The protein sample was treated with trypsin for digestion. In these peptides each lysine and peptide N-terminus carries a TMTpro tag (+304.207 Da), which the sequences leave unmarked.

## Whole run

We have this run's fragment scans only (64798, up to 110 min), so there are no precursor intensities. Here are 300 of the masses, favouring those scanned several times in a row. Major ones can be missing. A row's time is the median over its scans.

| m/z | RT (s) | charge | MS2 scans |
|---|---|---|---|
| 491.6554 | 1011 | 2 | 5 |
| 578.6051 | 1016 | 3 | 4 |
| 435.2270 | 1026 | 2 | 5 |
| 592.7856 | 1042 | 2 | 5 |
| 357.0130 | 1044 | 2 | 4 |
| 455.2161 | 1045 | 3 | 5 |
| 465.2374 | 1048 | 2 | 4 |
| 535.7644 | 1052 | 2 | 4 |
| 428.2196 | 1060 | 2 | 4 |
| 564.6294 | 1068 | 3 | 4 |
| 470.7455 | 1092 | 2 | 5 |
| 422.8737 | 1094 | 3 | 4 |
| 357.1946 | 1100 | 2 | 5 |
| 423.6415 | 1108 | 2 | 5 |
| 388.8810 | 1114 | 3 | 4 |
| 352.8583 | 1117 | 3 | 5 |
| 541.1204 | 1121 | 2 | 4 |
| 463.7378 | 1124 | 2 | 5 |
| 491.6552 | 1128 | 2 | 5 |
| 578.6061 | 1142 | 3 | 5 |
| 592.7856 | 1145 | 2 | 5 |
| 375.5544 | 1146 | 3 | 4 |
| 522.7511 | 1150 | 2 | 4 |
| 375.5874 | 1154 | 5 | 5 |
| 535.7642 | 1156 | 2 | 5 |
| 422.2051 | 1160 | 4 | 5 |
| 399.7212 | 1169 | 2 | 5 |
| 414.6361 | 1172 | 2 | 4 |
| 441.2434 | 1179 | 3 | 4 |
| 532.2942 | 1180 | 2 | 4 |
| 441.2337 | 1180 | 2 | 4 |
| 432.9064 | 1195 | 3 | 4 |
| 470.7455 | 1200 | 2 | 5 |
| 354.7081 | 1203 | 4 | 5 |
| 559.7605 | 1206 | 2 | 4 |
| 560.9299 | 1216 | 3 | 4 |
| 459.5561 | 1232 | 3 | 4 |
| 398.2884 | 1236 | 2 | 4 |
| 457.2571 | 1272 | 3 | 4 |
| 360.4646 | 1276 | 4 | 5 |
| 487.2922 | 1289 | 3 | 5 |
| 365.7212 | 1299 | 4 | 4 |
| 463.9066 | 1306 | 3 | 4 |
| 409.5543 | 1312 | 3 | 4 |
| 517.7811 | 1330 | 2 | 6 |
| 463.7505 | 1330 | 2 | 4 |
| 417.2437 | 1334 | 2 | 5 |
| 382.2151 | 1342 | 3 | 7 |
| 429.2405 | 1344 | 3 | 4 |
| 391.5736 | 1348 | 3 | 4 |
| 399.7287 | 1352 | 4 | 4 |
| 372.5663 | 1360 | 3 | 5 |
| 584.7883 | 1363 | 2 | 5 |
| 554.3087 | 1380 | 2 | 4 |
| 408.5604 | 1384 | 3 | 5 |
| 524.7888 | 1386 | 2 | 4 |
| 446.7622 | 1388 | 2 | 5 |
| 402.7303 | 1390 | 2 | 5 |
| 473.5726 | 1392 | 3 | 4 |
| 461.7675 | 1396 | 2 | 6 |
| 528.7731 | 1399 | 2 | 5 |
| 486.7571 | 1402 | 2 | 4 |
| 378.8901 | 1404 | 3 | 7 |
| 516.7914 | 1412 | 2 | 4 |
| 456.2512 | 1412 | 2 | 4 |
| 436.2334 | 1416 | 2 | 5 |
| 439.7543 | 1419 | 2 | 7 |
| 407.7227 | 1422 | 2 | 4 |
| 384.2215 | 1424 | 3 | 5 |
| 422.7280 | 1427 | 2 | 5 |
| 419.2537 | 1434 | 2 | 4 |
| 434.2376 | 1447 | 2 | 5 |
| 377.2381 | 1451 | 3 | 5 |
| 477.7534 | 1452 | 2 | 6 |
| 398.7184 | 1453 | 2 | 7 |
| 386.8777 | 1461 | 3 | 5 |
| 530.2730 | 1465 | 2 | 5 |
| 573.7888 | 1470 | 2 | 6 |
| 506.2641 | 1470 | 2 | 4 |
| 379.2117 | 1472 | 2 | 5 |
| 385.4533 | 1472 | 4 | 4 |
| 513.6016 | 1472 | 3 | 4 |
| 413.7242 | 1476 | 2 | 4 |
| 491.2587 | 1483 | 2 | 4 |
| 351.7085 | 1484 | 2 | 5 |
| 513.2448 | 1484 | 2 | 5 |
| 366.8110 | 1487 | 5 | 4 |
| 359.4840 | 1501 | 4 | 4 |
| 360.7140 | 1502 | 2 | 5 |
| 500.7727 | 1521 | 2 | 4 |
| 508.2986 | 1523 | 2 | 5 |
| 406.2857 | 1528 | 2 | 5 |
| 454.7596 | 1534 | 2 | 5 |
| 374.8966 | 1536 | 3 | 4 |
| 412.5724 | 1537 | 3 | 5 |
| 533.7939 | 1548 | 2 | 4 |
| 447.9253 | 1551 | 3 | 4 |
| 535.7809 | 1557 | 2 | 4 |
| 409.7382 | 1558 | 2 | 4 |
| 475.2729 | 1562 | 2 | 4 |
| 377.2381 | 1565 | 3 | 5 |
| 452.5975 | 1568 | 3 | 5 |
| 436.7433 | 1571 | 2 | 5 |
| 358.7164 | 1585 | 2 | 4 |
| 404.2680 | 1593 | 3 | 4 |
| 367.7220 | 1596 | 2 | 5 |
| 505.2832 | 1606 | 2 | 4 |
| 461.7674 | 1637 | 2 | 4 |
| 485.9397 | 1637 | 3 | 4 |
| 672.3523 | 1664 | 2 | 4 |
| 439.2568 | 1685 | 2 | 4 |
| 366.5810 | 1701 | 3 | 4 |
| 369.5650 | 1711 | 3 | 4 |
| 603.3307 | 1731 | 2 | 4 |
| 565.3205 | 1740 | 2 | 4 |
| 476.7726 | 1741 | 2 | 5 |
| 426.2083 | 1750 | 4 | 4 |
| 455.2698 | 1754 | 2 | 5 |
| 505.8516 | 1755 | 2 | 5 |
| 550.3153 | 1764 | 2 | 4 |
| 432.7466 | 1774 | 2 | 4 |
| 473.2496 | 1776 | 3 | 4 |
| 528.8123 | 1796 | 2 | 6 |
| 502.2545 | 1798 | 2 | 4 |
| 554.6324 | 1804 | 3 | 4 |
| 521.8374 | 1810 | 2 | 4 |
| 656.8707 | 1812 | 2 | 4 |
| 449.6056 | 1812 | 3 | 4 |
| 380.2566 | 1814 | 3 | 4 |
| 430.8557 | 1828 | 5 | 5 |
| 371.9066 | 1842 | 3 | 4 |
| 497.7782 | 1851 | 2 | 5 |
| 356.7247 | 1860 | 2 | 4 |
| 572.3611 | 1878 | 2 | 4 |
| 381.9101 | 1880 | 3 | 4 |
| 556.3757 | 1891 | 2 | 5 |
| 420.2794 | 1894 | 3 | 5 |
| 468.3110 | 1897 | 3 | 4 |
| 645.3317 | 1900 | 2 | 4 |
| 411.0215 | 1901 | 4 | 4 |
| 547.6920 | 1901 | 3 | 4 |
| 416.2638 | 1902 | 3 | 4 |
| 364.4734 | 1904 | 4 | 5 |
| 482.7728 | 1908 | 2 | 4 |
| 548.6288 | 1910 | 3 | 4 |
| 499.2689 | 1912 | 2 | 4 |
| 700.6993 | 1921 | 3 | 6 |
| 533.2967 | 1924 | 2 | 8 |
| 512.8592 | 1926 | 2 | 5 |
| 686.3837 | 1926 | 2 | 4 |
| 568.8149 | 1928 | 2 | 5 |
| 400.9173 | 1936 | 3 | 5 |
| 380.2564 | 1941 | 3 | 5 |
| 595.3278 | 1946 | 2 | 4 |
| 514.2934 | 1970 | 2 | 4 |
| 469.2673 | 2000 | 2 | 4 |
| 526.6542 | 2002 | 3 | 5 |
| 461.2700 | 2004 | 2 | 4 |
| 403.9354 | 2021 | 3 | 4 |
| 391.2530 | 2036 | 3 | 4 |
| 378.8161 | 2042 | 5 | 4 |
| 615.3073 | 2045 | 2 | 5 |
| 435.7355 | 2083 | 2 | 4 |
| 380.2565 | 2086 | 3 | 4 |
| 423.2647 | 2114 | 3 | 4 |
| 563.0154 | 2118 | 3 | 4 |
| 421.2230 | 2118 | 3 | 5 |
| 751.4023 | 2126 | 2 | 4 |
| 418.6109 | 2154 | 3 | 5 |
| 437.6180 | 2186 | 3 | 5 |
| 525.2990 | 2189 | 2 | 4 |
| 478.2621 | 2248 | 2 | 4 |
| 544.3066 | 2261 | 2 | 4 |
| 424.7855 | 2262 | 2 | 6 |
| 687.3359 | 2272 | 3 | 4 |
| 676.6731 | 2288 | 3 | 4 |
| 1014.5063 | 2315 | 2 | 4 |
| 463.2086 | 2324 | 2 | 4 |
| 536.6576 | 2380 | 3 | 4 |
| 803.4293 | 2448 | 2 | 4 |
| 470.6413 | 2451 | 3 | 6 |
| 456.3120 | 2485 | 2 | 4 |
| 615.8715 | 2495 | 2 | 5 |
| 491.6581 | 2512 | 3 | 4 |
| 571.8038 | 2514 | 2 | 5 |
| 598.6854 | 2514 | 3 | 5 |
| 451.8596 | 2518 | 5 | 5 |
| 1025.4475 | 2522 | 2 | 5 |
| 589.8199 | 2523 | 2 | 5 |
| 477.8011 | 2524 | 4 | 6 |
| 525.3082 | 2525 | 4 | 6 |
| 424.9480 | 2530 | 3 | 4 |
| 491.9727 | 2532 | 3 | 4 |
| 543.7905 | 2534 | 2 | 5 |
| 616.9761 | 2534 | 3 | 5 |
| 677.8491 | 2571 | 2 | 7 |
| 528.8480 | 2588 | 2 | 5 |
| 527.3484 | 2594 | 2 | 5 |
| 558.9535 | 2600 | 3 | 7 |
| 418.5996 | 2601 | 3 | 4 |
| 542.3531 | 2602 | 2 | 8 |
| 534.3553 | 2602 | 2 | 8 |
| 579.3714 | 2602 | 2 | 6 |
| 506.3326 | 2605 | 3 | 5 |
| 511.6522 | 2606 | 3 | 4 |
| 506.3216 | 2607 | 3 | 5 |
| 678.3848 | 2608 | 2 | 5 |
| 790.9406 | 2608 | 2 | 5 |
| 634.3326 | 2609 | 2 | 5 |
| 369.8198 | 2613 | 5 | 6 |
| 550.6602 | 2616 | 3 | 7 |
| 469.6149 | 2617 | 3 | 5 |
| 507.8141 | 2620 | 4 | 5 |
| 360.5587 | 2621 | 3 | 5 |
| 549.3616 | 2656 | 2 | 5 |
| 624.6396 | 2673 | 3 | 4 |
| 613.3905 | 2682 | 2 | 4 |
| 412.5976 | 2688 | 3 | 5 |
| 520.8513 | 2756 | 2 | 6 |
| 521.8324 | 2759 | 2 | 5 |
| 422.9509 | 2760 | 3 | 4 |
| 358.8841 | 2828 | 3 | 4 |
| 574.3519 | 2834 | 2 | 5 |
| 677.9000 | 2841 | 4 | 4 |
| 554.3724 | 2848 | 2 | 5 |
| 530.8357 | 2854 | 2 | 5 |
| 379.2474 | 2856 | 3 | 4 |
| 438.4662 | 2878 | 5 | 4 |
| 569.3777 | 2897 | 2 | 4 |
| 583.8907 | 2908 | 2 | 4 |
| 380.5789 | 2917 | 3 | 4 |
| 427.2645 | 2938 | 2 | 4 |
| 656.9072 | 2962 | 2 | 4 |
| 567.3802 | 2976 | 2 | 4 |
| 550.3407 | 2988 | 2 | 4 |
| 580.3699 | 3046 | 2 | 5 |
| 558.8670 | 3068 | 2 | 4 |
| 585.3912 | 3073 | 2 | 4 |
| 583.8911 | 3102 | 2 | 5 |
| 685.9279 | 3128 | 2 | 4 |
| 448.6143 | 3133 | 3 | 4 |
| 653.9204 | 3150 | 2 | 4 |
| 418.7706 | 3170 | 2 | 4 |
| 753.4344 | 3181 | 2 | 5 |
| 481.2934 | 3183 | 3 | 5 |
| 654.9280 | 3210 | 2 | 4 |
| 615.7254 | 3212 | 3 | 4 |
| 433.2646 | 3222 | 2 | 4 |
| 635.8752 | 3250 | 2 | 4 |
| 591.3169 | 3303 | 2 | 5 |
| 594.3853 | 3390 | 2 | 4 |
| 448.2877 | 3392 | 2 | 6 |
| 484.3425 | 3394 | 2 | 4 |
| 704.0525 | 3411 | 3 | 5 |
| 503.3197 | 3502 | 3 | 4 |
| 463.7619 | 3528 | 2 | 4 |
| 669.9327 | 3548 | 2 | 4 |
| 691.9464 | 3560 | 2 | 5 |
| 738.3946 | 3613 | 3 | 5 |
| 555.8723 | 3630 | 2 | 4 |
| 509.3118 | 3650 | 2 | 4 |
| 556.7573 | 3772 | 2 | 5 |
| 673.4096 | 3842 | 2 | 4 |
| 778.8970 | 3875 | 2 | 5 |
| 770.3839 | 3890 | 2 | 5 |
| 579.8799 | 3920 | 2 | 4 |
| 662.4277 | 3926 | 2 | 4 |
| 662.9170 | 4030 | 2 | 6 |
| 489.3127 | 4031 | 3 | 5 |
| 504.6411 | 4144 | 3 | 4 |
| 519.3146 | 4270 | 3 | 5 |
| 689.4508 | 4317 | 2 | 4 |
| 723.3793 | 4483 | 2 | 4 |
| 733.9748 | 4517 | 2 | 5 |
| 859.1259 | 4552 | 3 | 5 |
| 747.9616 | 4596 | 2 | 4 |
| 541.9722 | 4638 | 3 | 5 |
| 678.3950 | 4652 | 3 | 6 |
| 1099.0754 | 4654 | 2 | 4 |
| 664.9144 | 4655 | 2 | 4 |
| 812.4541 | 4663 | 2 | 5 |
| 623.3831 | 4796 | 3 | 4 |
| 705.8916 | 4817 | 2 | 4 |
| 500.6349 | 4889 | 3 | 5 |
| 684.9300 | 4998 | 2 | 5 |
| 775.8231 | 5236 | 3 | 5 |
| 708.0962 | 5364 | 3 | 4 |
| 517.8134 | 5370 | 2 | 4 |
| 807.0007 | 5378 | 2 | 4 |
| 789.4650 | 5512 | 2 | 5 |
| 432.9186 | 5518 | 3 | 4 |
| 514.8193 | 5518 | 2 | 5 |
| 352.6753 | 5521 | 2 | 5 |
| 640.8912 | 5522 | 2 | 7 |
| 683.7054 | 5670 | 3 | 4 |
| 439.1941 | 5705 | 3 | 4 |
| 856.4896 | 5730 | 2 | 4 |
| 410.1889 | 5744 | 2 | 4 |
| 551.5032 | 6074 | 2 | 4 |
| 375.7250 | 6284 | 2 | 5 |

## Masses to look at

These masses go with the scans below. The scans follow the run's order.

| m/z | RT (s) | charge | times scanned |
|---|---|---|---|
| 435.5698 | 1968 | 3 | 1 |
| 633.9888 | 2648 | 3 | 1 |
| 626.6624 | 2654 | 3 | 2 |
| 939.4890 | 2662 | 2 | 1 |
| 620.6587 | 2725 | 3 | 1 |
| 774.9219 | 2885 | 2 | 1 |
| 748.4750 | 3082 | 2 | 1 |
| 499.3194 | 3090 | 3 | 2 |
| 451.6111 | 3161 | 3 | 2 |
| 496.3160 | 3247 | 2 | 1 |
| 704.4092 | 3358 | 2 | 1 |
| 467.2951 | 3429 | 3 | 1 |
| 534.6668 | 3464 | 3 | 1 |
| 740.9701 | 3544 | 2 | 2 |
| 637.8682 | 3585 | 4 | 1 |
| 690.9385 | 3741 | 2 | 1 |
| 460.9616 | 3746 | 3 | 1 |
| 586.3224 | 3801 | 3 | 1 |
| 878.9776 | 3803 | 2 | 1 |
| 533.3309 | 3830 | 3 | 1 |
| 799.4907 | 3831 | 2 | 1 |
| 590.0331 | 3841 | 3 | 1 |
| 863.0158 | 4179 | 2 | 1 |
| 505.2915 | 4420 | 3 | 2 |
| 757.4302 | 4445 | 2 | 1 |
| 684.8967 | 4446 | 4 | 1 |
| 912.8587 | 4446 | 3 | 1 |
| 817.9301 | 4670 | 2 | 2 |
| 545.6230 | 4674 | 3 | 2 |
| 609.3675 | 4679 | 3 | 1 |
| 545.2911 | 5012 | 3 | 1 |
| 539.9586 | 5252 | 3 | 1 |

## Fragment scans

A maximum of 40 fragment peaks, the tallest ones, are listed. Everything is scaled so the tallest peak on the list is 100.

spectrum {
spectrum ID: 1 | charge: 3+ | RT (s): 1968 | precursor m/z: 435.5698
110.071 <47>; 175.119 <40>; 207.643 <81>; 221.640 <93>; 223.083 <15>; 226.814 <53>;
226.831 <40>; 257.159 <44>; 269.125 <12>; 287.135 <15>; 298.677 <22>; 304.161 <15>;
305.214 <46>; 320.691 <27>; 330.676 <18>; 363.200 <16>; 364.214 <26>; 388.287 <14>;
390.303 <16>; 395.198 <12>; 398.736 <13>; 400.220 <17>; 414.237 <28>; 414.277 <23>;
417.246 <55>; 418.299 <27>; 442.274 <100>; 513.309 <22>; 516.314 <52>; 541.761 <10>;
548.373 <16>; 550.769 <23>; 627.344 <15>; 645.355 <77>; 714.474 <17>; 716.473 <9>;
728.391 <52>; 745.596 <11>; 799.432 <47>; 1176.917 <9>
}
Proposed peptides:
1. HAM[+15.9949]EVLER (confidence 0.99)
Fragment matches: 442.27 b1, 221.64 b1 2+, 645.36 y5, 417.25 y3, 516.31 y4, 728.39 y6-CH4SO, 799.43 y7-CH4SO, 110.07 imm H, 305.21 tag ion, 257.16 b2 2+, 175.12 y1, 414.24 prec-CH4SO 3+, 414.28 a1, 513.31 b2, 330.68 b3 2+, 400.22 y3-NH3, 304.16 y2, 627.34 y5-H2O, 287.14 y2-NH3, 395.20 b4 2+

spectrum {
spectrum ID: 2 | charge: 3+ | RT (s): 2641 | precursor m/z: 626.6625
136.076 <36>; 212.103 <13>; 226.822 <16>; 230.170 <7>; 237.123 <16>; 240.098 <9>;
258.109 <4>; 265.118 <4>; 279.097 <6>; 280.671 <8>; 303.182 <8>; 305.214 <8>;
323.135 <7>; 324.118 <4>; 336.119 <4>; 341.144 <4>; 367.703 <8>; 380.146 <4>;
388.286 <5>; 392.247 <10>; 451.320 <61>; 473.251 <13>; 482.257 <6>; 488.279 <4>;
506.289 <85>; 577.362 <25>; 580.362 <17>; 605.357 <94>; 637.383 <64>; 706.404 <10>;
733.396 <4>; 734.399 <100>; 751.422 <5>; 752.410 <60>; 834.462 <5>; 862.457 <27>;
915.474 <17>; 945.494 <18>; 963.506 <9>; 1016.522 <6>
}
Proposed peptides:
1. SNVEQTYDGEK (confidence 0.99)
Fragment matches: 734.40 b4, 605.36 b3, 506.29 b2, 637.38 y3, 451.32 y1, 752.41 y4, 136.08 imm Y, 862.46 b5, 577.36 a3, 945.49 b6-H2O, 915.47 y5, 580.36 y2, 237.12 internal TY-CO, 706.40 a4, 392.25 b1, 963.51 b6, 240.10 internal EQ-H2O, 367.70 y4-H2O 2+, 305.21 tag ion, 279.10 internal YD, 1016.52 y6, 834.46 a5, 488.28 b2-H2O, 265.12 internal TY, 380.15 internal TYD, 258.11 internal EQ, 336.12 internal YDG

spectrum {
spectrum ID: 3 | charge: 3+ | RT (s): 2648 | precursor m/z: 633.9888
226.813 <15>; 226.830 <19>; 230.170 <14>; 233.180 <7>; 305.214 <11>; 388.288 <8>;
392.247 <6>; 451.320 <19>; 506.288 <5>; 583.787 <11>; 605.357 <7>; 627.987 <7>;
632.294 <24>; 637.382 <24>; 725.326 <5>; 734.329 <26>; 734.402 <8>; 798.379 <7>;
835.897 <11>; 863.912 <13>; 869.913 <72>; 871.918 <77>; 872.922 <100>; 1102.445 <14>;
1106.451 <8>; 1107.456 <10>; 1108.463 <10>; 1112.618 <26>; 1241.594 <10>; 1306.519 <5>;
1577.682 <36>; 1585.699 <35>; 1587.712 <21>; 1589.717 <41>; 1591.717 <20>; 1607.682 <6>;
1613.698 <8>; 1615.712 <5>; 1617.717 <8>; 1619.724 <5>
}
Proposed peptides:
1. SNVEQTYDGEK with a sodium ion in place of a proton (+21.982 Da); the site is not settled (confidence 0.40)
Fragment matches: 637.38 y3, 451.32 y1, 305.21 tag ion, 583.79 y7 2+, 734.40 b4, 605.36 b3, 627.99 prec-H2O 3+, 392.25 b1, 506.29 b2

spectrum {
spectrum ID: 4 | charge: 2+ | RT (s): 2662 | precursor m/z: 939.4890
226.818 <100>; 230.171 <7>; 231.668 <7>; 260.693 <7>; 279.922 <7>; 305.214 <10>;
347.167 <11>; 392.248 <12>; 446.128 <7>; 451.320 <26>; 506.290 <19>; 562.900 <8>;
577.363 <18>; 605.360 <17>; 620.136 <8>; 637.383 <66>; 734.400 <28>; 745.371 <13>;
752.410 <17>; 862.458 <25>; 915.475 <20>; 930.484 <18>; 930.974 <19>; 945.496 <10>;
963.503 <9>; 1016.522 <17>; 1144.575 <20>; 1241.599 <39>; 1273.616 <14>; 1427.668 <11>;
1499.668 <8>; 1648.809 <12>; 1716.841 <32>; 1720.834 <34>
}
Same neutral mass as scan 2, in a different charge state and at about the same time. Shared peaks include scan 2's b4, b5, b6, y1, y3, y4, y5 and y6.
Proposed peptides:
1. SNVEQTYDGEK (confidence 0.99)
Fragment matches: 637.38 y3, 1241.60 b8, 734.40 b4, 451.32 y1, 862.46 b5, 1144.58 y7, 915.48 y5, 930.97 prec-NH3 2+, 506.29 b2, 577.36 a3, 930.48 prec-H2O 2+, 1016.52 y6, 752.41 y4, 605.36 b3, 1273.62 y8, 392.25 b1, 1427.67 b10, 945.50 b6-H2O, 305.21 tag ion, 963.50 b6

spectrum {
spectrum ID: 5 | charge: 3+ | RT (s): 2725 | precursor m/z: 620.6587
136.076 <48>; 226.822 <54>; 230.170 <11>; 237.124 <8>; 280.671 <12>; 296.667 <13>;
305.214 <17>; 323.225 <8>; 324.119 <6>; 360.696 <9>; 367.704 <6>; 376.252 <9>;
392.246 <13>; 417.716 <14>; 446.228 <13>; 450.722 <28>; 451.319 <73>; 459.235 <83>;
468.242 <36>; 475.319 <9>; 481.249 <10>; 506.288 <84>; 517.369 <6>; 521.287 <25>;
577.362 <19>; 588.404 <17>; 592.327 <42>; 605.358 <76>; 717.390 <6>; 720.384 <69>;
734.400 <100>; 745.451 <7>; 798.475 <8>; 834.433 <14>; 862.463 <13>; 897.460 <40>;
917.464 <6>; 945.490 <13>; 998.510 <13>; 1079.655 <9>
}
Proposed peptides:
1. SNVEQTYD[-18.0106]GEK (confidence 0.40)
2. SNVEQT[-18.0106]YDGEK (confidence 0.25)
3. SNVEQTYDGE[-18.0106]K (confidence 0.15)
Same sequence; the site is what is uncertain.
Fragment matches for the first candidate: 734.40 b4, 506.29 b2, 605.36 b3, 451.32 y1, 136.08 imm Y, 897.46 y5, 577.36 a3, 305.21 tag ion, 998.51 y6, 862.46 b5, 945.49 b6-H2O, 392.25 b1, 367.70 y4 2+

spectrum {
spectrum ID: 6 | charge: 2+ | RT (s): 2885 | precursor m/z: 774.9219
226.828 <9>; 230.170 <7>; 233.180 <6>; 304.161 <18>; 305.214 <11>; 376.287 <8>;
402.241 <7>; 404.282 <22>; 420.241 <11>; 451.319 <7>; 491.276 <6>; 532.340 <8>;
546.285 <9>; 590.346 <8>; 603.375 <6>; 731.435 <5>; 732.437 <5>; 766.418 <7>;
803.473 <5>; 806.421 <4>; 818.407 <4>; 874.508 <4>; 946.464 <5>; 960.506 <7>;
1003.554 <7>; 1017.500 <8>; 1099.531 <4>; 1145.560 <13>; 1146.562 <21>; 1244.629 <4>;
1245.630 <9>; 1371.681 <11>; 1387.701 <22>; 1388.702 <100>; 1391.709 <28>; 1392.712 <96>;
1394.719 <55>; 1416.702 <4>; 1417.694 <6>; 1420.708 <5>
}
Proposed peptides:
1. DAVSEYEK (confidence 0.85)
2. VQAQAAELEER isolated at M+1 (confidence 0.05)
The fragments do not clearly separate these candidates.
Fragment matches for the first candidate: 420.24 b1, 305.21 tag ion, 590.35 b3, 451.32 y1, 491.28 b2, 806.42 b5

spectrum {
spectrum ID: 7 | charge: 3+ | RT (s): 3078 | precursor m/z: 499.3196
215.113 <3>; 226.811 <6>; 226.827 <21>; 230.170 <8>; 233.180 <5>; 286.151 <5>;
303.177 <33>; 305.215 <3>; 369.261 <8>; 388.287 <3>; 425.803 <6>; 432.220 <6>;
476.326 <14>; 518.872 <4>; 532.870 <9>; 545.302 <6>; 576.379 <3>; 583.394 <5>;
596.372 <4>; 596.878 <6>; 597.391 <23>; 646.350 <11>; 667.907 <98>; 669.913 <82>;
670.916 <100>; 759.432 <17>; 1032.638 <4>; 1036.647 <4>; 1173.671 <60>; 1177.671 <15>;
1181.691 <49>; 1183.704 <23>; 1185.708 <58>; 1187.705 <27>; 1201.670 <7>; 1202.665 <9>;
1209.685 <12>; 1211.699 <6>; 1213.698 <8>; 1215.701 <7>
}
Proposed peptides:
1. KLTLEAGR (confidence 0.99)
Fragment matches: 303.18 y3, 597.39 b5 2+, 759.43 y7, 476.33 b3 2+, 646.35 y6, 532.87 b4 2+, 369.26 b1 2+, 425.80 b2 2+, 545.30 y5, 432.22 y4, 286.15 y3-NH3, 305.22 tag ion, 215.11 y2-NH3

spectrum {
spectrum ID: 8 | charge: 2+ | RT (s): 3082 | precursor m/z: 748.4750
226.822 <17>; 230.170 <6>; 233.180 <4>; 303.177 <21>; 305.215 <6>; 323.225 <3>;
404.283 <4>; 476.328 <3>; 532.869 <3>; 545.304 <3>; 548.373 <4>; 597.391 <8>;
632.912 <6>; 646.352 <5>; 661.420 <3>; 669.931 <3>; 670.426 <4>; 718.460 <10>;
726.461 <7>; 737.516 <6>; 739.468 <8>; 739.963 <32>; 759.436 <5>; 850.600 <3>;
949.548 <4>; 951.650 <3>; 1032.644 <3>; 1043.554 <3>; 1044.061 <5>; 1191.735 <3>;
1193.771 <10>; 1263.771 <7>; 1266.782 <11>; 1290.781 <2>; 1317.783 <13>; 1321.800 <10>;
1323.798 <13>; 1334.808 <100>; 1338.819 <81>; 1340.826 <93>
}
Same neutral mass as scan 7, in a different charge state and at about the same time. Recurring here: that scan's b4 2+, b5 2+, y3, y5, y6 and y7.
Proposed peptides:
1. KLTLEAGR (confidence 0.99)
Fragment matches: 739.96 prec-NH3 2+, 303.18 y3, 1193.77 b5, 597.39 b5 2+, 739.47 prec-H2O 2+, 632.91 b6 2+, 737.52 b1, 305.22 tag ion, 759.44 y7, 646.35 y6, 532.87 b4 2+, 850.60 b2, 545.30 y5, 661.42 b7 2+, 951.65 b3

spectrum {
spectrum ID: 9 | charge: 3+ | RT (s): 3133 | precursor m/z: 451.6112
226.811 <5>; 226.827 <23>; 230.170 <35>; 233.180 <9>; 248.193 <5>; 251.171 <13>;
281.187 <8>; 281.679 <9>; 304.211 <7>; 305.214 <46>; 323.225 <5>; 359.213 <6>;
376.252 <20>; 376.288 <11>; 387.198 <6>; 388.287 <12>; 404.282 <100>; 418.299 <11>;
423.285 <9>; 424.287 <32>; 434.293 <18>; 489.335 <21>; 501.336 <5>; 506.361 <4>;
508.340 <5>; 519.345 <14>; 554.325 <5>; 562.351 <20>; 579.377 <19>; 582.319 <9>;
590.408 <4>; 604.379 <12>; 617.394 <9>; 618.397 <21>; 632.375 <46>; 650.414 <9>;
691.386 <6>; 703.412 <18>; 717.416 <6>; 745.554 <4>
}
Proposed peptides:
1. VPMAAQK (confidence 0.98)
Fragment matches: 404.28 b1, 305.21 tag ion, 632.38 b3, 562.35 y2-NH3, 579.38 y2, 703.41 b4, 434.29 y1-NH3, 604.38 a3, 376.29 a1, 650.41 y3, 281.68 y2-NH3 2+, 501.34 b2

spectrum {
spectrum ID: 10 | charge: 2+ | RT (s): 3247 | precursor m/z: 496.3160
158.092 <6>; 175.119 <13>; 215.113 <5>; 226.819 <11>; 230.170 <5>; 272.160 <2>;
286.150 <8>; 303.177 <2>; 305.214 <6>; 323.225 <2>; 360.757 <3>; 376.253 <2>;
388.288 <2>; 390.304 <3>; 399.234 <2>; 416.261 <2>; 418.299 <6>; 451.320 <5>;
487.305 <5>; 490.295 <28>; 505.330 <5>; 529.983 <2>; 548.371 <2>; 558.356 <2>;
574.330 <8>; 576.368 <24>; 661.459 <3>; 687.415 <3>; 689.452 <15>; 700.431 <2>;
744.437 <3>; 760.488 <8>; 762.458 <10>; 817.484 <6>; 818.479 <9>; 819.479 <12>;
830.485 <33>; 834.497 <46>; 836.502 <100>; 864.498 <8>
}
Proposed peptides:
1. LSALAGR (confidence 0.99)
Fragment matches: 576.37 b3, 689.45 b4, 175.12 y1, 574.33 y6, 760.49 b5, 286.15 y3-NH3, 305.21 tag ion, 418.30 b1, 158.09 y1-NH3, 505.33 b2, 215.11 y2-NH3, 390.30 a1, 661.46 a4, 303.18 y3, 558.36 b3-H2O, 548.37 a3, 272.16 internal SAL, 399.23 y4-NH3, 416.26 y4

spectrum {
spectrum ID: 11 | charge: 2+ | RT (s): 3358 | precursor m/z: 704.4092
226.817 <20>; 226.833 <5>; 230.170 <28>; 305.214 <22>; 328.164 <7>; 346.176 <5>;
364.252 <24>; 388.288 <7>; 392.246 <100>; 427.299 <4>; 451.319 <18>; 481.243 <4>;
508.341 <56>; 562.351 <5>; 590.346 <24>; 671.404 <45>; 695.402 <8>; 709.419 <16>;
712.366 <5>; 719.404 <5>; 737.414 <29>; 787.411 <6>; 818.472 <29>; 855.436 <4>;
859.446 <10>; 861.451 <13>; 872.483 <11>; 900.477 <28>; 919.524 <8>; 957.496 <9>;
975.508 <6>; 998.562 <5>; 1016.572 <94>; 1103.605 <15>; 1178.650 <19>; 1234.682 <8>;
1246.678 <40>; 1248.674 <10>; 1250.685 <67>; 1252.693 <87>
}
Proposed peptides:
1. SPTFYGK (confidence 0.99)
Fragment matches: 392.25 b1, 1016.57 y6, 508.34 y2, 671.40 y3, 818.47 y4, 737.41 b4, 900.48 b5, 590.35 b3, 364.25 a1, 305.21 tag ion, 451.32 y1, 709.42 a4, 872.48 a5, 957.50 b6, 695.40 prec-H2O 2+, 919.52 y5, 328.16 internal PTF-H2O, 719.40 b4-H2O, 998.56 y6-H2O, 562.35 a3, 346.18 internal PTF

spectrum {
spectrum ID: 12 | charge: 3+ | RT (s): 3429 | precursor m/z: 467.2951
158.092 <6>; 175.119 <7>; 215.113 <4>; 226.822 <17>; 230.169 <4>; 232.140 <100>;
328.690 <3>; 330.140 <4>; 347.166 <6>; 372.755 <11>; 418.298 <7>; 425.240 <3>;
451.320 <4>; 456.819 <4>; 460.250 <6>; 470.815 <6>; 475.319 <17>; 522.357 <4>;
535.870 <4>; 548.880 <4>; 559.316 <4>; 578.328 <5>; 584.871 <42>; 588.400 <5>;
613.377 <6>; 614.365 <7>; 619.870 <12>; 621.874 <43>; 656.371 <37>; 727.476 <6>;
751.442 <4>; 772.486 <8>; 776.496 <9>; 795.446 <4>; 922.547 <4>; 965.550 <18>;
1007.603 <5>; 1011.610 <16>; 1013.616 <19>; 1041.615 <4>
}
Proposed peptides:
1. IGIRPVIDGR (confidence 0.99)
Fragment matches: 232.14 y2, 584.87 b8 2+, 656.37 y6, 965.55 y9-NH3, 475.32 b2, 372.76 b4 2+, 175.12 y1, 418.30 b1, 460.25 y4, 613.38 b9 2+, 158.09 y1-NH3, 727.48 b4-NH3, 470.82 b6 2+, 347.17 y3, 588.40 b3, 215.11 y2-NH3, 795.45 y7-NH3, 559.32 y5, 330.14 y3-NH3, 328.69 y6 2+, 425.24 internal PVID

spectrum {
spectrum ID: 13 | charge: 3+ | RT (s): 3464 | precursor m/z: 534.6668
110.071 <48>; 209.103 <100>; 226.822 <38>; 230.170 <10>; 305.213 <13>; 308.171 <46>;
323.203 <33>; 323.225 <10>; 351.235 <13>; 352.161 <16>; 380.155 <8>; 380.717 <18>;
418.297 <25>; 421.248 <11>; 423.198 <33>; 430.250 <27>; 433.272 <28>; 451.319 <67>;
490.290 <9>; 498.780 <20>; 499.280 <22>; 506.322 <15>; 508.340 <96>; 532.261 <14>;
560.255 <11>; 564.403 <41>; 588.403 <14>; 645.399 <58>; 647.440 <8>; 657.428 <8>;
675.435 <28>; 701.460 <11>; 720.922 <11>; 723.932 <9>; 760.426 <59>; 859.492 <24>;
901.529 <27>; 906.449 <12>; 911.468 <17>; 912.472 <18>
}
Proposed peptides:
1. IIGSPEHLK (confidence 0.99)
Fragment matches: 451.32 y1, 110.07 imm H, 564.40 y2, 675.44 b4, 901.53 b6, 418.30 b1, 499.28 y6-NH3 2+, 588.40 b3, 351.24 y3 2+, 305.21 tag ion, 701.46 y3, 657.43 b4-H2O, 647.44 a4

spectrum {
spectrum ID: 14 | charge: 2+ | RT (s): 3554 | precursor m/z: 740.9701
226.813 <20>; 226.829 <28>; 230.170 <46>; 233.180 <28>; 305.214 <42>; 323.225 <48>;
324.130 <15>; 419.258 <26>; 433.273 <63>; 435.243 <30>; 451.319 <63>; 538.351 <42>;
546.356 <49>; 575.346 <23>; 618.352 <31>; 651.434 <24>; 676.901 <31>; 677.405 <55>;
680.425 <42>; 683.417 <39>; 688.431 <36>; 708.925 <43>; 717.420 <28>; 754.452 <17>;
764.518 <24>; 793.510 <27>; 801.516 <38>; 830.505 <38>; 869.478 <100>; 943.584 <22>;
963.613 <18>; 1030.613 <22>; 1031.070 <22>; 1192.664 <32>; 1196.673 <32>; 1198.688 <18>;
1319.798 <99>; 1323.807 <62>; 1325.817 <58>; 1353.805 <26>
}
Proposed peptides:
1. GGVGIITQK (confidence 0.95)
Fragment matches: 451.32 y1, 305.21 tag ion, 680.43 y3, 801.52 b6, 688.43 b5, 793.51 y4, 419.26 b2, 575.35 b4, 1030.61 b8, 963.61 y6
Likely co-fragmented peptide: NAQVLISK/2 at m/z 740.97, with 538.35 y2, 618.35 b3, 651.43 y3, 717.42 b4, 764.52 y4, 830.51 b5, 943.58 b6

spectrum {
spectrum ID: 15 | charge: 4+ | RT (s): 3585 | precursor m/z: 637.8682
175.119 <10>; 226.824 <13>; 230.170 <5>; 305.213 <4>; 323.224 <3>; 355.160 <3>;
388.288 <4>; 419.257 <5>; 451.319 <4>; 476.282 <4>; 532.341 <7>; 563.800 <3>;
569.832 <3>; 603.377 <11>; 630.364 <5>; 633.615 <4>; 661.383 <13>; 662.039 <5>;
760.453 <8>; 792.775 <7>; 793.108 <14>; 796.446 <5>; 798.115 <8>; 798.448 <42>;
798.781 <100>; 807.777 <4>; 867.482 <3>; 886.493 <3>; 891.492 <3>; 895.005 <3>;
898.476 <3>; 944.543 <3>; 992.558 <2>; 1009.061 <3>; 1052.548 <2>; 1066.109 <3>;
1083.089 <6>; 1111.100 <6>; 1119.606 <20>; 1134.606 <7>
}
Proposed peptides:
1. NLEVMVKGPGPGRESTIR (confidence 0.90)
Fragment matches: 661.38 b3, 175.12 y1, 760.45 b4, 532.34 b2, 419.26 b1, 633.62 prec-NH3 4+, 476.28 y4, 305.21 tag ion, 1009.06 y16 2+, 886.49 y14-NH3 2+, 891.49 b5, 895.01 y14 2+, 898.48 y8-NH3, 563.80 y11 2+, 944.54 y15 2+, 1052.55 y10-NH3

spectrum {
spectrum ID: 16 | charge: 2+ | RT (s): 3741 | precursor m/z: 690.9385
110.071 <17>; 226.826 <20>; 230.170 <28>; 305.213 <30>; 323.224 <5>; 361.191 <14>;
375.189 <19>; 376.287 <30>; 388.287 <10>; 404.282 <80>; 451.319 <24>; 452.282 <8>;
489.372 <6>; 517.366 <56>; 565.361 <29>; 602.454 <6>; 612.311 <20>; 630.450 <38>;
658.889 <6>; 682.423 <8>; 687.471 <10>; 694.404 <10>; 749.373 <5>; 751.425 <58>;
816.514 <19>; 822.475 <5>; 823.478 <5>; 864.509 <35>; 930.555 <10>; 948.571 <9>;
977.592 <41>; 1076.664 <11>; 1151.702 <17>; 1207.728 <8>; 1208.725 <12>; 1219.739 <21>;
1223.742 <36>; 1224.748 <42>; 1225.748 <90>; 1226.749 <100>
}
Proposed peptides:
1. VLLGENK (confidence 0.99)
Fragment matches: 404.28 b1, 751.43 y4, 517.37 b2, 977.59 y6, 630.45 b3, 864.51 y5, 376.29 a1, 305.21 tag ion, 565.36 y2, 451.32 y1, 816.51 b5, 694.40 y3, 930.56 b6, 687.47 b4, 682.42 prec-NH3 2+, 602.45 a3, 489.37 a2

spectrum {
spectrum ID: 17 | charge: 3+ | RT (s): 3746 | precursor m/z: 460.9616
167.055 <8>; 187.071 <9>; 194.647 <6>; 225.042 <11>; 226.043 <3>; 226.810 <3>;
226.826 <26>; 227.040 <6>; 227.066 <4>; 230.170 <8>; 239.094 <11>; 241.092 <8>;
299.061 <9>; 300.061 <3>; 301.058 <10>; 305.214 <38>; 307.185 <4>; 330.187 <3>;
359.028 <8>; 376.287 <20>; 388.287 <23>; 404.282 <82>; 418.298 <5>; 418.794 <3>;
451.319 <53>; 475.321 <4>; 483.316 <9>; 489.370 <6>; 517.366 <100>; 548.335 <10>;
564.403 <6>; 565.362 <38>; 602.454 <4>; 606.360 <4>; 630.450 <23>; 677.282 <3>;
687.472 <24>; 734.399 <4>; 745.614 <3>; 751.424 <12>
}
The same neutral mass as scan 16, at another charge and at about the same time. Recurring here: that scan's b1, b2, b3, b4, y1, y2 and y4.
Proposed peptides:
1. VLLGENK (confidence 0.99)
Fragment matches: 517.37 b2, 404.28 b1, 451.32 y1, 565.36 y2, 305.21 tag ion, 687.47 b4, 630.45 b3, 376.29 a1, 751.42 y4, 548.34 y2-NH3, 187.07 internal GE, 489.37 a2, 734.40 y4-NH3, 602.45 a3

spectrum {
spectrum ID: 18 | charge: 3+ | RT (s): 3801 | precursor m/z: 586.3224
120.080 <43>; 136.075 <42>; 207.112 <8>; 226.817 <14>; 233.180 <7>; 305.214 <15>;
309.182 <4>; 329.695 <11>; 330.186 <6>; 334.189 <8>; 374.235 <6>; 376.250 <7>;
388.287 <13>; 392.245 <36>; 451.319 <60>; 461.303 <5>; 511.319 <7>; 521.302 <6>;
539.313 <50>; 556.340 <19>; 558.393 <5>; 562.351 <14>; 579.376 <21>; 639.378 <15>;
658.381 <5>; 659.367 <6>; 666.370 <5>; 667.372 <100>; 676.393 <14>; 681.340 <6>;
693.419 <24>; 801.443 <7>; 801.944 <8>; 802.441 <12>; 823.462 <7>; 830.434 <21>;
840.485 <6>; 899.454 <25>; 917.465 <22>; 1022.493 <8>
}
Proposed peptides:
1. SFQYSFNQK (confidence 0.99)
Fragment matches: 667.37 b3, 451.32 y1, 539.31 b2, 120.08 imm F, 136.08 imm Y, 392.25 b1, 899.45 b5-H2O, 693.42 y3, 917.47 b5, 830.43 b4, 579.38 y2, 639.38 a3, 305.21 tag ion, 676.39 y3-NH3, 562.35 y2-NH3, 802.44 a4, 823.46 y4-NH3, 511.32 a2, 840.49 y4, 521.30 b2-H2O

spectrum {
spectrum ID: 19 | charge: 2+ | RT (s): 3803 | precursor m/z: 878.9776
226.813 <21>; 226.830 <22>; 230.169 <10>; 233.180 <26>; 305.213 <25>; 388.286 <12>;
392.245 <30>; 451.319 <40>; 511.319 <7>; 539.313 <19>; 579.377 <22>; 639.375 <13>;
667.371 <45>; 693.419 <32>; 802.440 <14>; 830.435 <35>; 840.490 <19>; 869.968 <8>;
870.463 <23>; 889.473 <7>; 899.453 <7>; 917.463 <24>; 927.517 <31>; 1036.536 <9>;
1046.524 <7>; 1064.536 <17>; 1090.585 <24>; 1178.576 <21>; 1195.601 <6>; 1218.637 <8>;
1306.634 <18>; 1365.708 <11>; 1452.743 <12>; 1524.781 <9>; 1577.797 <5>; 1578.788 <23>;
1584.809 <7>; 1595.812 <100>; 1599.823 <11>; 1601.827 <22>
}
The same neutral mass as scan 18, at another charge and at about the same time. The peaks in common include that scan's b2, b3, b4, b5, y1, y2, y3 and y4.
Proposed peptides:
1. SFQYSFNQK (confidence 0.99)
Fragment matches: 667.37 b3, 451.32 y1, 830.44 b4, 693.42 y3, 927.52 y5, 392.25 b1, 305.21 tag ion, 917.46 b5, 1090.59 y6, 870.46 prec-NH3 2+, 579.38 y2, 1178.58 b7, 539.31 b2, 840.49 y4, 1306.63 b8, 1064.54 b6, 802.44 a4, 639.38 a3, 1365.71 y8, 1036.54 a6, 869.97 prec-H2O 2+, 1218.64 y7, 1046.52 b6-H2O, 899.45 b5-H2O, 889.47 a5, 511.32 a2

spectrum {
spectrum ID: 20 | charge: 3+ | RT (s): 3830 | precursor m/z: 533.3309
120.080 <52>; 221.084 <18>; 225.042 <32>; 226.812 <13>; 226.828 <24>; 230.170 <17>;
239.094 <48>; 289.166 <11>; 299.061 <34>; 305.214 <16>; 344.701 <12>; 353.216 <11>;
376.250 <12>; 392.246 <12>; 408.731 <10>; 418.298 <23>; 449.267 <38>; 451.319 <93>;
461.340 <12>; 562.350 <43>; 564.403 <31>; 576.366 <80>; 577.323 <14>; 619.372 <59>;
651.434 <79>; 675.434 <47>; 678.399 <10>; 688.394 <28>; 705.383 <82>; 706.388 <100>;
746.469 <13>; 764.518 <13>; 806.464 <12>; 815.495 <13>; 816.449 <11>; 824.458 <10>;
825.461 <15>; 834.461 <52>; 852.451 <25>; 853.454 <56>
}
Proposed peptides:
1. SGLGSQISLK (confidence 0.99)
Fragment matches: 451.32 y1, 651.43 y3, 619.37 b4, 834.46 b6, 562.35 b3, 449.27 b2, 564.40 y2, 688.39 b5-H2O, 305.21 tag ion, 764.52 y4, 392.25 b1, 806.46 a6, 816.45 b6-H2O

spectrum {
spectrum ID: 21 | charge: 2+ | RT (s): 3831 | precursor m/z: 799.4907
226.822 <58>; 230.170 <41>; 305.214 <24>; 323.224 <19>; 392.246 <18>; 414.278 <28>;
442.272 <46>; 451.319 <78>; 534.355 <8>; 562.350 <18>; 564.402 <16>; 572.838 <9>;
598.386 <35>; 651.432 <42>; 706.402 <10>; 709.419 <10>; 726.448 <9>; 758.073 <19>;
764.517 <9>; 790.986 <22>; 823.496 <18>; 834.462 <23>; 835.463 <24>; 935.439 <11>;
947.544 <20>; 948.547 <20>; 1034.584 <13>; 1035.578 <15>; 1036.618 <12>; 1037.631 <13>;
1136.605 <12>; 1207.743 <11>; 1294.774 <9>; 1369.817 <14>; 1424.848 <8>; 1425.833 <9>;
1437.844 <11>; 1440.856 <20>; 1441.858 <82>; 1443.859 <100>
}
The same neutral mass as scan 20, in a different charge state and at about the same time. Recurring here: that scan's b1, b3, b6, y1, y2, y3 and y4.
Proposed peptides:
1. SGLGSQISLK (confidence 0.99)
Fragment matches: 451.32 y1, 651.43 y3, 835.46 b6 isotope, 305.21 tag ion, 834.46 b6, 948.55 b7 isotope, 947.54 b7, 562.35 b3, 392.25 b1, 564.40 y2, 1034.58 b8, 706.40 b5, 764.52 y4, 534.36 a3

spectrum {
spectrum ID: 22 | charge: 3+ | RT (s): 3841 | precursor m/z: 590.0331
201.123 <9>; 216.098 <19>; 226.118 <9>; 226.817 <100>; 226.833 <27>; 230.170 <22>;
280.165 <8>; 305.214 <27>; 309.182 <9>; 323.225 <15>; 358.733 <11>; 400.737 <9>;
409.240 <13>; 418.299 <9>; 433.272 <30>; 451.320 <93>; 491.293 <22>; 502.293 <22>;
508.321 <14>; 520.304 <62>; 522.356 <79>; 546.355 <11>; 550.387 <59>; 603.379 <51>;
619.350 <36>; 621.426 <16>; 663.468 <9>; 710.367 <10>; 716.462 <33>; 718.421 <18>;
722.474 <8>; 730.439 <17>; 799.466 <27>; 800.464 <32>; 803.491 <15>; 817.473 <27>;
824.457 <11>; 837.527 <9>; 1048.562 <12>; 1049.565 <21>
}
Proposed peptides:
1. QLGISQSSIVK (confidence 0.99)
Fragment matches: 451.32 y1, 550.39 y2, 603.38 b3, 716.46 b4, 433.27 b1, 305.21 tag ion, 803.49 b5, 546.36 b2, 663.47 y3, 837.53 y5

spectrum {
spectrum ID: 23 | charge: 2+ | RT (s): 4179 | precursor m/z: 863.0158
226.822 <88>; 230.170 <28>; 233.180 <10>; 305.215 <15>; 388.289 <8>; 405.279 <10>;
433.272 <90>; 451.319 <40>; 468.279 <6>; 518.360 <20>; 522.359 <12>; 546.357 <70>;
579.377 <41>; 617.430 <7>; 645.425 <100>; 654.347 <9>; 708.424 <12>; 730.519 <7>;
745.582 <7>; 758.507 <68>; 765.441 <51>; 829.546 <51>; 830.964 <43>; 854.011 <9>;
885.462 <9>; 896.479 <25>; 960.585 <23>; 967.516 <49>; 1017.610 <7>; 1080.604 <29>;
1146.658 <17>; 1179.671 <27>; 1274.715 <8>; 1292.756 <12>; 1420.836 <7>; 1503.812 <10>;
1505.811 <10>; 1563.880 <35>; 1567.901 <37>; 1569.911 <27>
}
Proposed peptides:
1. QIVIAMGEGAK (confidence 0.99)
Fragment matches: 645.43 b3, 433.27 b1, 546.36 b2, 758.51 b4, 765.44 y5, 829.55 b5, 967.52 y7, 579.38 y3, 451.32 y1, 1080.60 y8, 1179.67 y9, 896.48 y6, 960.59 b6, 518.36 a2, 1146.66 b8, 305.22 tag ion, 1292.76 y10, 522.36 y2, 708.42 y4, 405.28 a1, 854.01 prec-H2O 2+, 1274.72 b10, 1017.61 b7, 617.43 a3

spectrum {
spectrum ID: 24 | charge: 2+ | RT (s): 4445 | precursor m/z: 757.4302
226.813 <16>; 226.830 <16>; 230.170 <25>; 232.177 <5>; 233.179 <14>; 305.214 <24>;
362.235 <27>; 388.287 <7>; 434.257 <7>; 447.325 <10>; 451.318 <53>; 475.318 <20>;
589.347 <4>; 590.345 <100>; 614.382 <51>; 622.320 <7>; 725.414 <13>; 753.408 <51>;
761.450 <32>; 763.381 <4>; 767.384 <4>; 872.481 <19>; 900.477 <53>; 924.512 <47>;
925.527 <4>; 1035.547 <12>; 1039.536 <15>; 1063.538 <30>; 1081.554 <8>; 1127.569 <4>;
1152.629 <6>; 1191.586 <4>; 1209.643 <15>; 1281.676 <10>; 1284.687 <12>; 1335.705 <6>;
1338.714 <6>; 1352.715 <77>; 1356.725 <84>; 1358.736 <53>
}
Proposed peptides:
1. GLDYFYK (confidence 0.99)
Fragment matches: 590.35 b3, 900.48 b5, 451.32 y1, 614.38 y2, 753.41 b4, 924.51 y4, 761.45 y3, 1063.54 b6, 362.24 b1, 305.21 tag ion, 475.32 b2, 872.48 a5, 1039.54 y5, 725.41 a4, 1035.55 a6, 447.33 a2, 1152.63 y6

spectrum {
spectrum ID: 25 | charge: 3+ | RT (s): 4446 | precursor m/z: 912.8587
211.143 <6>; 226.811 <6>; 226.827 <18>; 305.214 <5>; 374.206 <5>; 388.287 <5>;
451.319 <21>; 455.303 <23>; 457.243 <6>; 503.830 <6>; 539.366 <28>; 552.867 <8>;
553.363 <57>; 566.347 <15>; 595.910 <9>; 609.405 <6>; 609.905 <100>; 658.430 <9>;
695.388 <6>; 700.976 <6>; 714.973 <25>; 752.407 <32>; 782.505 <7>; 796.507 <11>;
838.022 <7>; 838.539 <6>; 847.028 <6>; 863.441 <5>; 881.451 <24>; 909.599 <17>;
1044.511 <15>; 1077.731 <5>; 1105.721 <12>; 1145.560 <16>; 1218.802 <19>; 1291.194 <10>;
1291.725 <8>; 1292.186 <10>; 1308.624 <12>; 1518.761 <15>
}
Proposed peptides:
1. TKAPVLPIYTYEGEDK (confidence 0.99)
Fragment matches: 609.91 b6 2+, 553.36 b5 2+, 752.41 y4, 714.97 b8 2+, 881.45 y5, 455.30 b3 2+, 451.32 y1, 1218.80 b6, 909.60 b3, 1145.56 y7, 566.35 y2, 1044.51 y6, 1518.76 y10, 1105.72 b5, 1308.62 y8, 796.51 b9 2+, 658.43 b7 2+, 838.02 b10-H2O 2+, 847.03 b10 2+, 695.39 y3, 211.14 internal LP, 503.83 b4 2+, 305.21 tag ion, 1077.73 a5, 374.21 internal PIY, 863.44 y5-H2O

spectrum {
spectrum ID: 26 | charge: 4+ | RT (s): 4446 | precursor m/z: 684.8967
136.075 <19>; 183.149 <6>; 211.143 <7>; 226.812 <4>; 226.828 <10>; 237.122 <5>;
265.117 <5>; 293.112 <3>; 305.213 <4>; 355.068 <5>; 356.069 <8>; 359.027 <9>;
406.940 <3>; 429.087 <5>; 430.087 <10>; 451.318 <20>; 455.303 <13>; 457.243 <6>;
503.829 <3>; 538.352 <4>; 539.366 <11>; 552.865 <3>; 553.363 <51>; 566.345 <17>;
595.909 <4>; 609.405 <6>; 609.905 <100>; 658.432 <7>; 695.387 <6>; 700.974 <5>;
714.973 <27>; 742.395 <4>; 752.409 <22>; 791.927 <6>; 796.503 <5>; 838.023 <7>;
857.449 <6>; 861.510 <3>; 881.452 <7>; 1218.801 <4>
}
The same neutral mass as scan 25, in a different charge state and at about the same time. Recurring here: scan 25's b7 2+, b8 2+, b9 2+, y1, y2, y3, y4 and y5.
Proposed peptides:
1. TKAPVLPIYTYEGEDK (confidence 0.99)
Fragment matches: 609.91 b6 2+, 553.36 b5 2+, 714.97 b8 2+, 752.41 y4, 451.32 y1, 136.08 imm Y, 566.35 y2, 455.30 b3 2+, 881.45 y5, 838.02 b10-H2O 2+, 658.43 b7 2+, 211.14 internal LP, 183.15 internal LP-CO, 857.45 y12-NH3 2+, 695.39 y3, 796.50 b9 2+, 237.12 internal YT-CO, 265.12 internal YT, 305.21 tag ion, 1218.80 b6, 293.11 internal YE, 503.83 b4 2+

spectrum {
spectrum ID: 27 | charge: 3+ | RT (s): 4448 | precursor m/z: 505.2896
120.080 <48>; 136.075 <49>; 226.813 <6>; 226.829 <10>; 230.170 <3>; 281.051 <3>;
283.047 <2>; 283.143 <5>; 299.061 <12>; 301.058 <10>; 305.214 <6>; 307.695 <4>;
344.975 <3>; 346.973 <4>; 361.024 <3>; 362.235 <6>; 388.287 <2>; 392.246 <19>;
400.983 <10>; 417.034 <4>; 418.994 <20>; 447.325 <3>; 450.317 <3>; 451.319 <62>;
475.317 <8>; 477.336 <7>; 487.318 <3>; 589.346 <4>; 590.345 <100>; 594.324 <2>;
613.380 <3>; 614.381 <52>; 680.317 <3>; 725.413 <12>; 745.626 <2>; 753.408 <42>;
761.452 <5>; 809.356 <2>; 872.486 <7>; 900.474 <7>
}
Same neutral mass as scan 24, at another charge and at about the same time. Recurring here: scan 24's b1, b2, b3, b4, b5, y1, y2 and y3.
Proposed peptides:
1. GLDYFYK (confidence 0.99)
Fragment matches: 590.35 b3, 451.32 y1, 614.38 y2, 136.08 imm Y, 120.08 imm F, 753.41 b4, 725.41 a4, 475.32 b2, 900.47 b5, 872.49 a5, 305.21 tag ion, 362.24 b1, 761.45 y3, 307.70 y2 2+, 447.33 a2

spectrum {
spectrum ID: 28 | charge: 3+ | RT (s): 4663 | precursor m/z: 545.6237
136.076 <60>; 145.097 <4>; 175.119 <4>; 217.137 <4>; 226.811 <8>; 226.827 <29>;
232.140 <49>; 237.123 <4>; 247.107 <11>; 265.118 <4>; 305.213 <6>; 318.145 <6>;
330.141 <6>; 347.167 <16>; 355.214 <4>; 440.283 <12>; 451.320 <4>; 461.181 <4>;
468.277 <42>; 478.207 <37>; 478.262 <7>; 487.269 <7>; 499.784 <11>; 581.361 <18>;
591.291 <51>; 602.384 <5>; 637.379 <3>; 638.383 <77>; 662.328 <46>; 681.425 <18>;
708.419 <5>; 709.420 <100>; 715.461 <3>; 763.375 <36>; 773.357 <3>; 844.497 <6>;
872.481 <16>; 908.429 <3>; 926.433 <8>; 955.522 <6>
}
Proposed peptides:
1. YIGAYTALMDGR (confidence 0.99)
Fragment matches: 709.42 b4, 638.38 b3, 136.08 imm Y, 591.29 y5, 232.14 y2, 662.33 y6, 468.28 b1, 478.21 y4, 763.38 y7, 681.43 a4, 581.36 b2, 872.48 b5, 347.17 y3, 440.28 a1, 247.11 internal YT-H2O, 926.43 y8, 305.21 tag ion, 955.52 b6-H2O, 330.14 y3-NH3, 237.12 internal YT-CO, 175.12 y1, 265.12 internal YT, 461.18 y4-NH3, 908.43 y8-H2O

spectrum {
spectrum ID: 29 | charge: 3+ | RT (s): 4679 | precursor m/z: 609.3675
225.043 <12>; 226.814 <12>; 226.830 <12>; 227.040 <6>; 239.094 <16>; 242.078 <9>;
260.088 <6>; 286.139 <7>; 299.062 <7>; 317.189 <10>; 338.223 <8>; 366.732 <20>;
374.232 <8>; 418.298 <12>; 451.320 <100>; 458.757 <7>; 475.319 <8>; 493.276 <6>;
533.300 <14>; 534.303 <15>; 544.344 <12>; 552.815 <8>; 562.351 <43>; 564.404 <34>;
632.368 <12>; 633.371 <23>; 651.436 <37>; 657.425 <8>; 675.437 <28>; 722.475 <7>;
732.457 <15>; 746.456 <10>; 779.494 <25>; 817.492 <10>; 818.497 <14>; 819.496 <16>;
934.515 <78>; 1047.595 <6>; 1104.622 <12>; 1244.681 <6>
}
Proposed peptides:
1. LGSIGSDLGASIK (confidence 0.99)
Fragment matches: 451.32 y1, 934.52 b7, 562.35 b3, 651.44 y3, 564.40 y2, 675.44 b4, 779.49 y5, 819.50 b6, 732.46 b5, 418.30 b1, 544.34 b3-H2O, 1104.62 b9, 242.08 internal GSD-H2O, 657.43 b4-H2O, 475.32 b2, 722.48 y4, 286.14 internal DLG, 1047.60 b8, 1244.68 b11-H2O, 260.09 internal GSD

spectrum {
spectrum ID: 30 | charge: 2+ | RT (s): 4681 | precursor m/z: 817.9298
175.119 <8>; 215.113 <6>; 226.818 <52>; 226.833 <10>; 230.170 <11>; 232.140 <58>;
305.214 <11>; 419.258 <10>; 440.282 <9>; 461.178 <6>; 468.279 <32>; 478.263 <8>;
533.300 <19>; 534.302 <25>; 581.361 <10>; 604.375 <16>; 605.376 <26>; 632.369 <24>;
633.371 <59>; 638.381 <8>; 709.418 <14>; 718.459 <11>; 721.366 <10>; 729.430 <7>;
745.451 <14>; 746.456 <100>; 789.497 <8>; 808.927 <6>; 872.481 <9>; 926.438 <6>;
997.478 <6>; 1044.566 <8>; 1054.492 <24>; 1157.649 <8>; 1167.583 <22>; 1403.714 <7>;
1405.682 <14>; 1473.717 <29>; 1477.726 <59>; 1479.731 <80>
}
Same neutral mass as scan 28, in a different charge state and at about the same time. Shared peaks include scan 28's b1, b2, b3, b4, b5, y1, y2 and y8.
Proposed peptides:
1. YIGAYTALMDGR (confidence 0.99)
Fragment matches: 232.14 y2, 468.28 b1, 1054.49 y10, 1167.58 y11, 709.42 b4, 305.21 tag ion, 581.36 b2, 872.48 b5, 440.28 a1, 638.38 b3, 1044.57 b7, 1157.65 b8, 175.12 y1, 1403.71 b10, 997.48 y9, 926.44 y8, 215.11 y2-NH3, 808.93 prec-H2O 2+, 461.18 y4-NH3

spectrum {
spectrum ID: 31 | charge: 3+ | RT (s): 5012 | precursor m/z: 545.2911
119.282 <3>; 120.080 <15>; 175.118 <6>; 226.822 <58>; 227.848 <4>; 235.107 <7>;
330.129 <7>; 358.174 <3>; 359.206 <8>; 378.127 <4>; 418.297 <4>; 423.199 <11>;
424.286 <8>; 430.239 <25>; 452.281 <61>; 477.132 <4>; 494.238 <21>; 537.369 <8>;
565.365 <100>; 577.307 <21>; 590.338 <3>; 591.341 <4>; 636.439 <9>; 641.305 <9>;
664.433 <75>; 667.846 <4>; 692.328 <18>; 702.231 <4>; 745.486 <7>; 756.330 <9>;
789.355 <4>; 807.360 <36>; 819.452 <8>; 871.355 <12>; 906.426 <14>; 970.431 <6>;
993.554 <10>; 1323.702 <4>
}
Proposed peptides:
1. FLVVDDFATM[+15.9949]R (confidence 0.90)
2. FLVVDDFSTMR (confidence 0.10)
The fragments do not clearly separate these candidates.
Fragment matches for the first candidate: 565.37 b2, 664.43 b3, 452.28 b1, 807.36 y7-CH4SO, 430.24 y4-CH4SO, 577.31 y5-CH4SO, 494.24 y4, 120.08 imm F, 906.43 y8-CH4SO, 871.36 y7, 423.20 y3, 993.55 b6, 641.31 y5, 756.33 y6, 636.44 a3, 537.37 a2, 424.29 a1, 745.49 b4-H2O, 330.13 internal VDD, 970.43 y8, 175.12 y1, 378.13 internal DDF

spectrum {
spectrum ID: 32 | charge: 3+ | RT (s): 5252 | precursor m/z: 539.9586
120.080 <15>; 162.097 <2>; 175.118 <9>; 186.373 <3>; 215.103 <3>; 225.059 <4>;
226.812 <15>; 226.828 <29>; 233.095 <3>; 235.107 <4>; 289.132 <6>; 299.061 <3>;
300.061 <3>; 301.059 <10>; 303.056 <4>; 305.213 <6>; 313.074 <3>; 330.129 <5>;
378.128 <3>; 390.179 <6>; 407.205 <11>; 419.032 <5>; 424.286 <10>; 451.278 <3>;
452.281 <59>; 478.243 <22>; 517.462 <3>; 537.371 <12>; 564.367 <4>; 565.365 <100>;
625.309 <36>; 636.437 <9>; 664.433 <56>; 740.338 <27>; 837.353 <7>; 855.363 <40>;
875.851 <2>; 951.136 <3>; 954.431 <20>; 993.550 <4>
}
Compared with scan 31, the neutral mass is about 16.00 Da lighter. Shared peaks include scan 31's b1, b2, b3, b6 and y1. Moved by the same mass: that scan's y3 to 407.21, y4 to 478.24, y5 to 625.31, y6 to 740.34, y7 to 855.36.
Proposed peptides:
1. FLVVDDFATMR (confidence 0.99)
Fragment matches: 565.37 b2, 452.28 b1, 664.43 b3, 855.36 y7, 625.31 y5, 740.34 y6, 478.24 y4, 954.43 y8, 120.08 imm F, 537.37 a2, 407.21 y3, 424.29 a1, 175.12 y1, 636.44 a3, 837.35 y7-H2O, 289.13 y2-NH3, 390.18 y3-NH3, 305.21 tag ion, 330.13 internal VDD, 993.55 b6, 378.13 internal DDF, 215.10 internal VD, 233.10 internal TM

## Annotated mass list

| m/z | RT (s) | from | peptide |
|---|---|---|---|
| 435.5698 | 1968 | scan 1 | HAM[+15.9949]EVLER |
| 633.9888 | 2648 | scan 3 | SNVEQTYDGEK with a sodium ion in place of a proton (+21.982 Da) (unlocalised) (only a guess) |
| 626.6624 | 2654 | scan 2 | SNVEQTYDGEK |
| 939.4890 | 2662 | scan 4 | SNVEQTYDGEK |
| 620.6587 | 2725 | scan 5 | SNVEQTYD[-18.0106]GEK (site uncertain) |
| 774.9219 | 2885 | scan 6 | DAVSEYEK |
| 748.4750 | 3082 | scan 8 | KLTLEAGR |
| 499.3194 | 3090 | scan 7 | KLTLEAGR |
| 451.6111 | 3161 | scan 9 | VPMAAQK |
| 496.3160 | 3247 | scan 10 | LSALAGR |
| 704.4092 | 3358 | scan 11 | SPTFYGK |
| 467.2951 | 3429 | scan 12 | IGIRPVIDGR |
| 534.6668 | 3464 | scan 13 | IIGSPEHLK |
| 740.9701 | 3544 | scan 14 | GGVGIITQK |
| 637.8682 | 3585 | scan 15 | NLEVMVKGPGPGRESTIR |
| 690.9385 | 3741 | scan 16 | VLLGENK |
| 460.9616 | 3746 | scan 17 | VLLGENK |
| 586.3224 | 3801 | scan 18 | SFQYSFNQK |
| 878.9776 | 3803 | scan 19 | SFQYSFNQK |
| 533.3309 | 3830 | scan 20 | SGLGSQISLK |
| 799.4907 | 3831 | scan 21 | SGLGSQISLK |
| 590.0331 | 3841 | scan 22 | QLGISQSSIVK |
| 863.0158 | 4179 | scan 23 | QIVIAMGEGAK |
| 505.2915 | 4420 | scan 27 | GLDYFYK |
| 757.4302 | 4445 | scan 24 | GLDYFYK |
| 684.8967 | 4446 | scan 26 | TKAPVLPIYTYEGEDK |
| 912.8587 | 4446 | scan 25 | TKAPVLPIYTYEGEDK |
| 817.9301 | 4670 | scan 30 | YIGAYTALMDGR |
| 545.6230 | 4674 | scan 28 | YIGAYTALMDGR |
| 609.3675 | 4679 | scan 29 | LGSIGSDLGASIK |
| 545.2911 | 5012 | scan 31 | FLVVDDFATM[+15.9949]R |
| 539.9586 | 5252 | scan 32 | FLVVDDFATMR |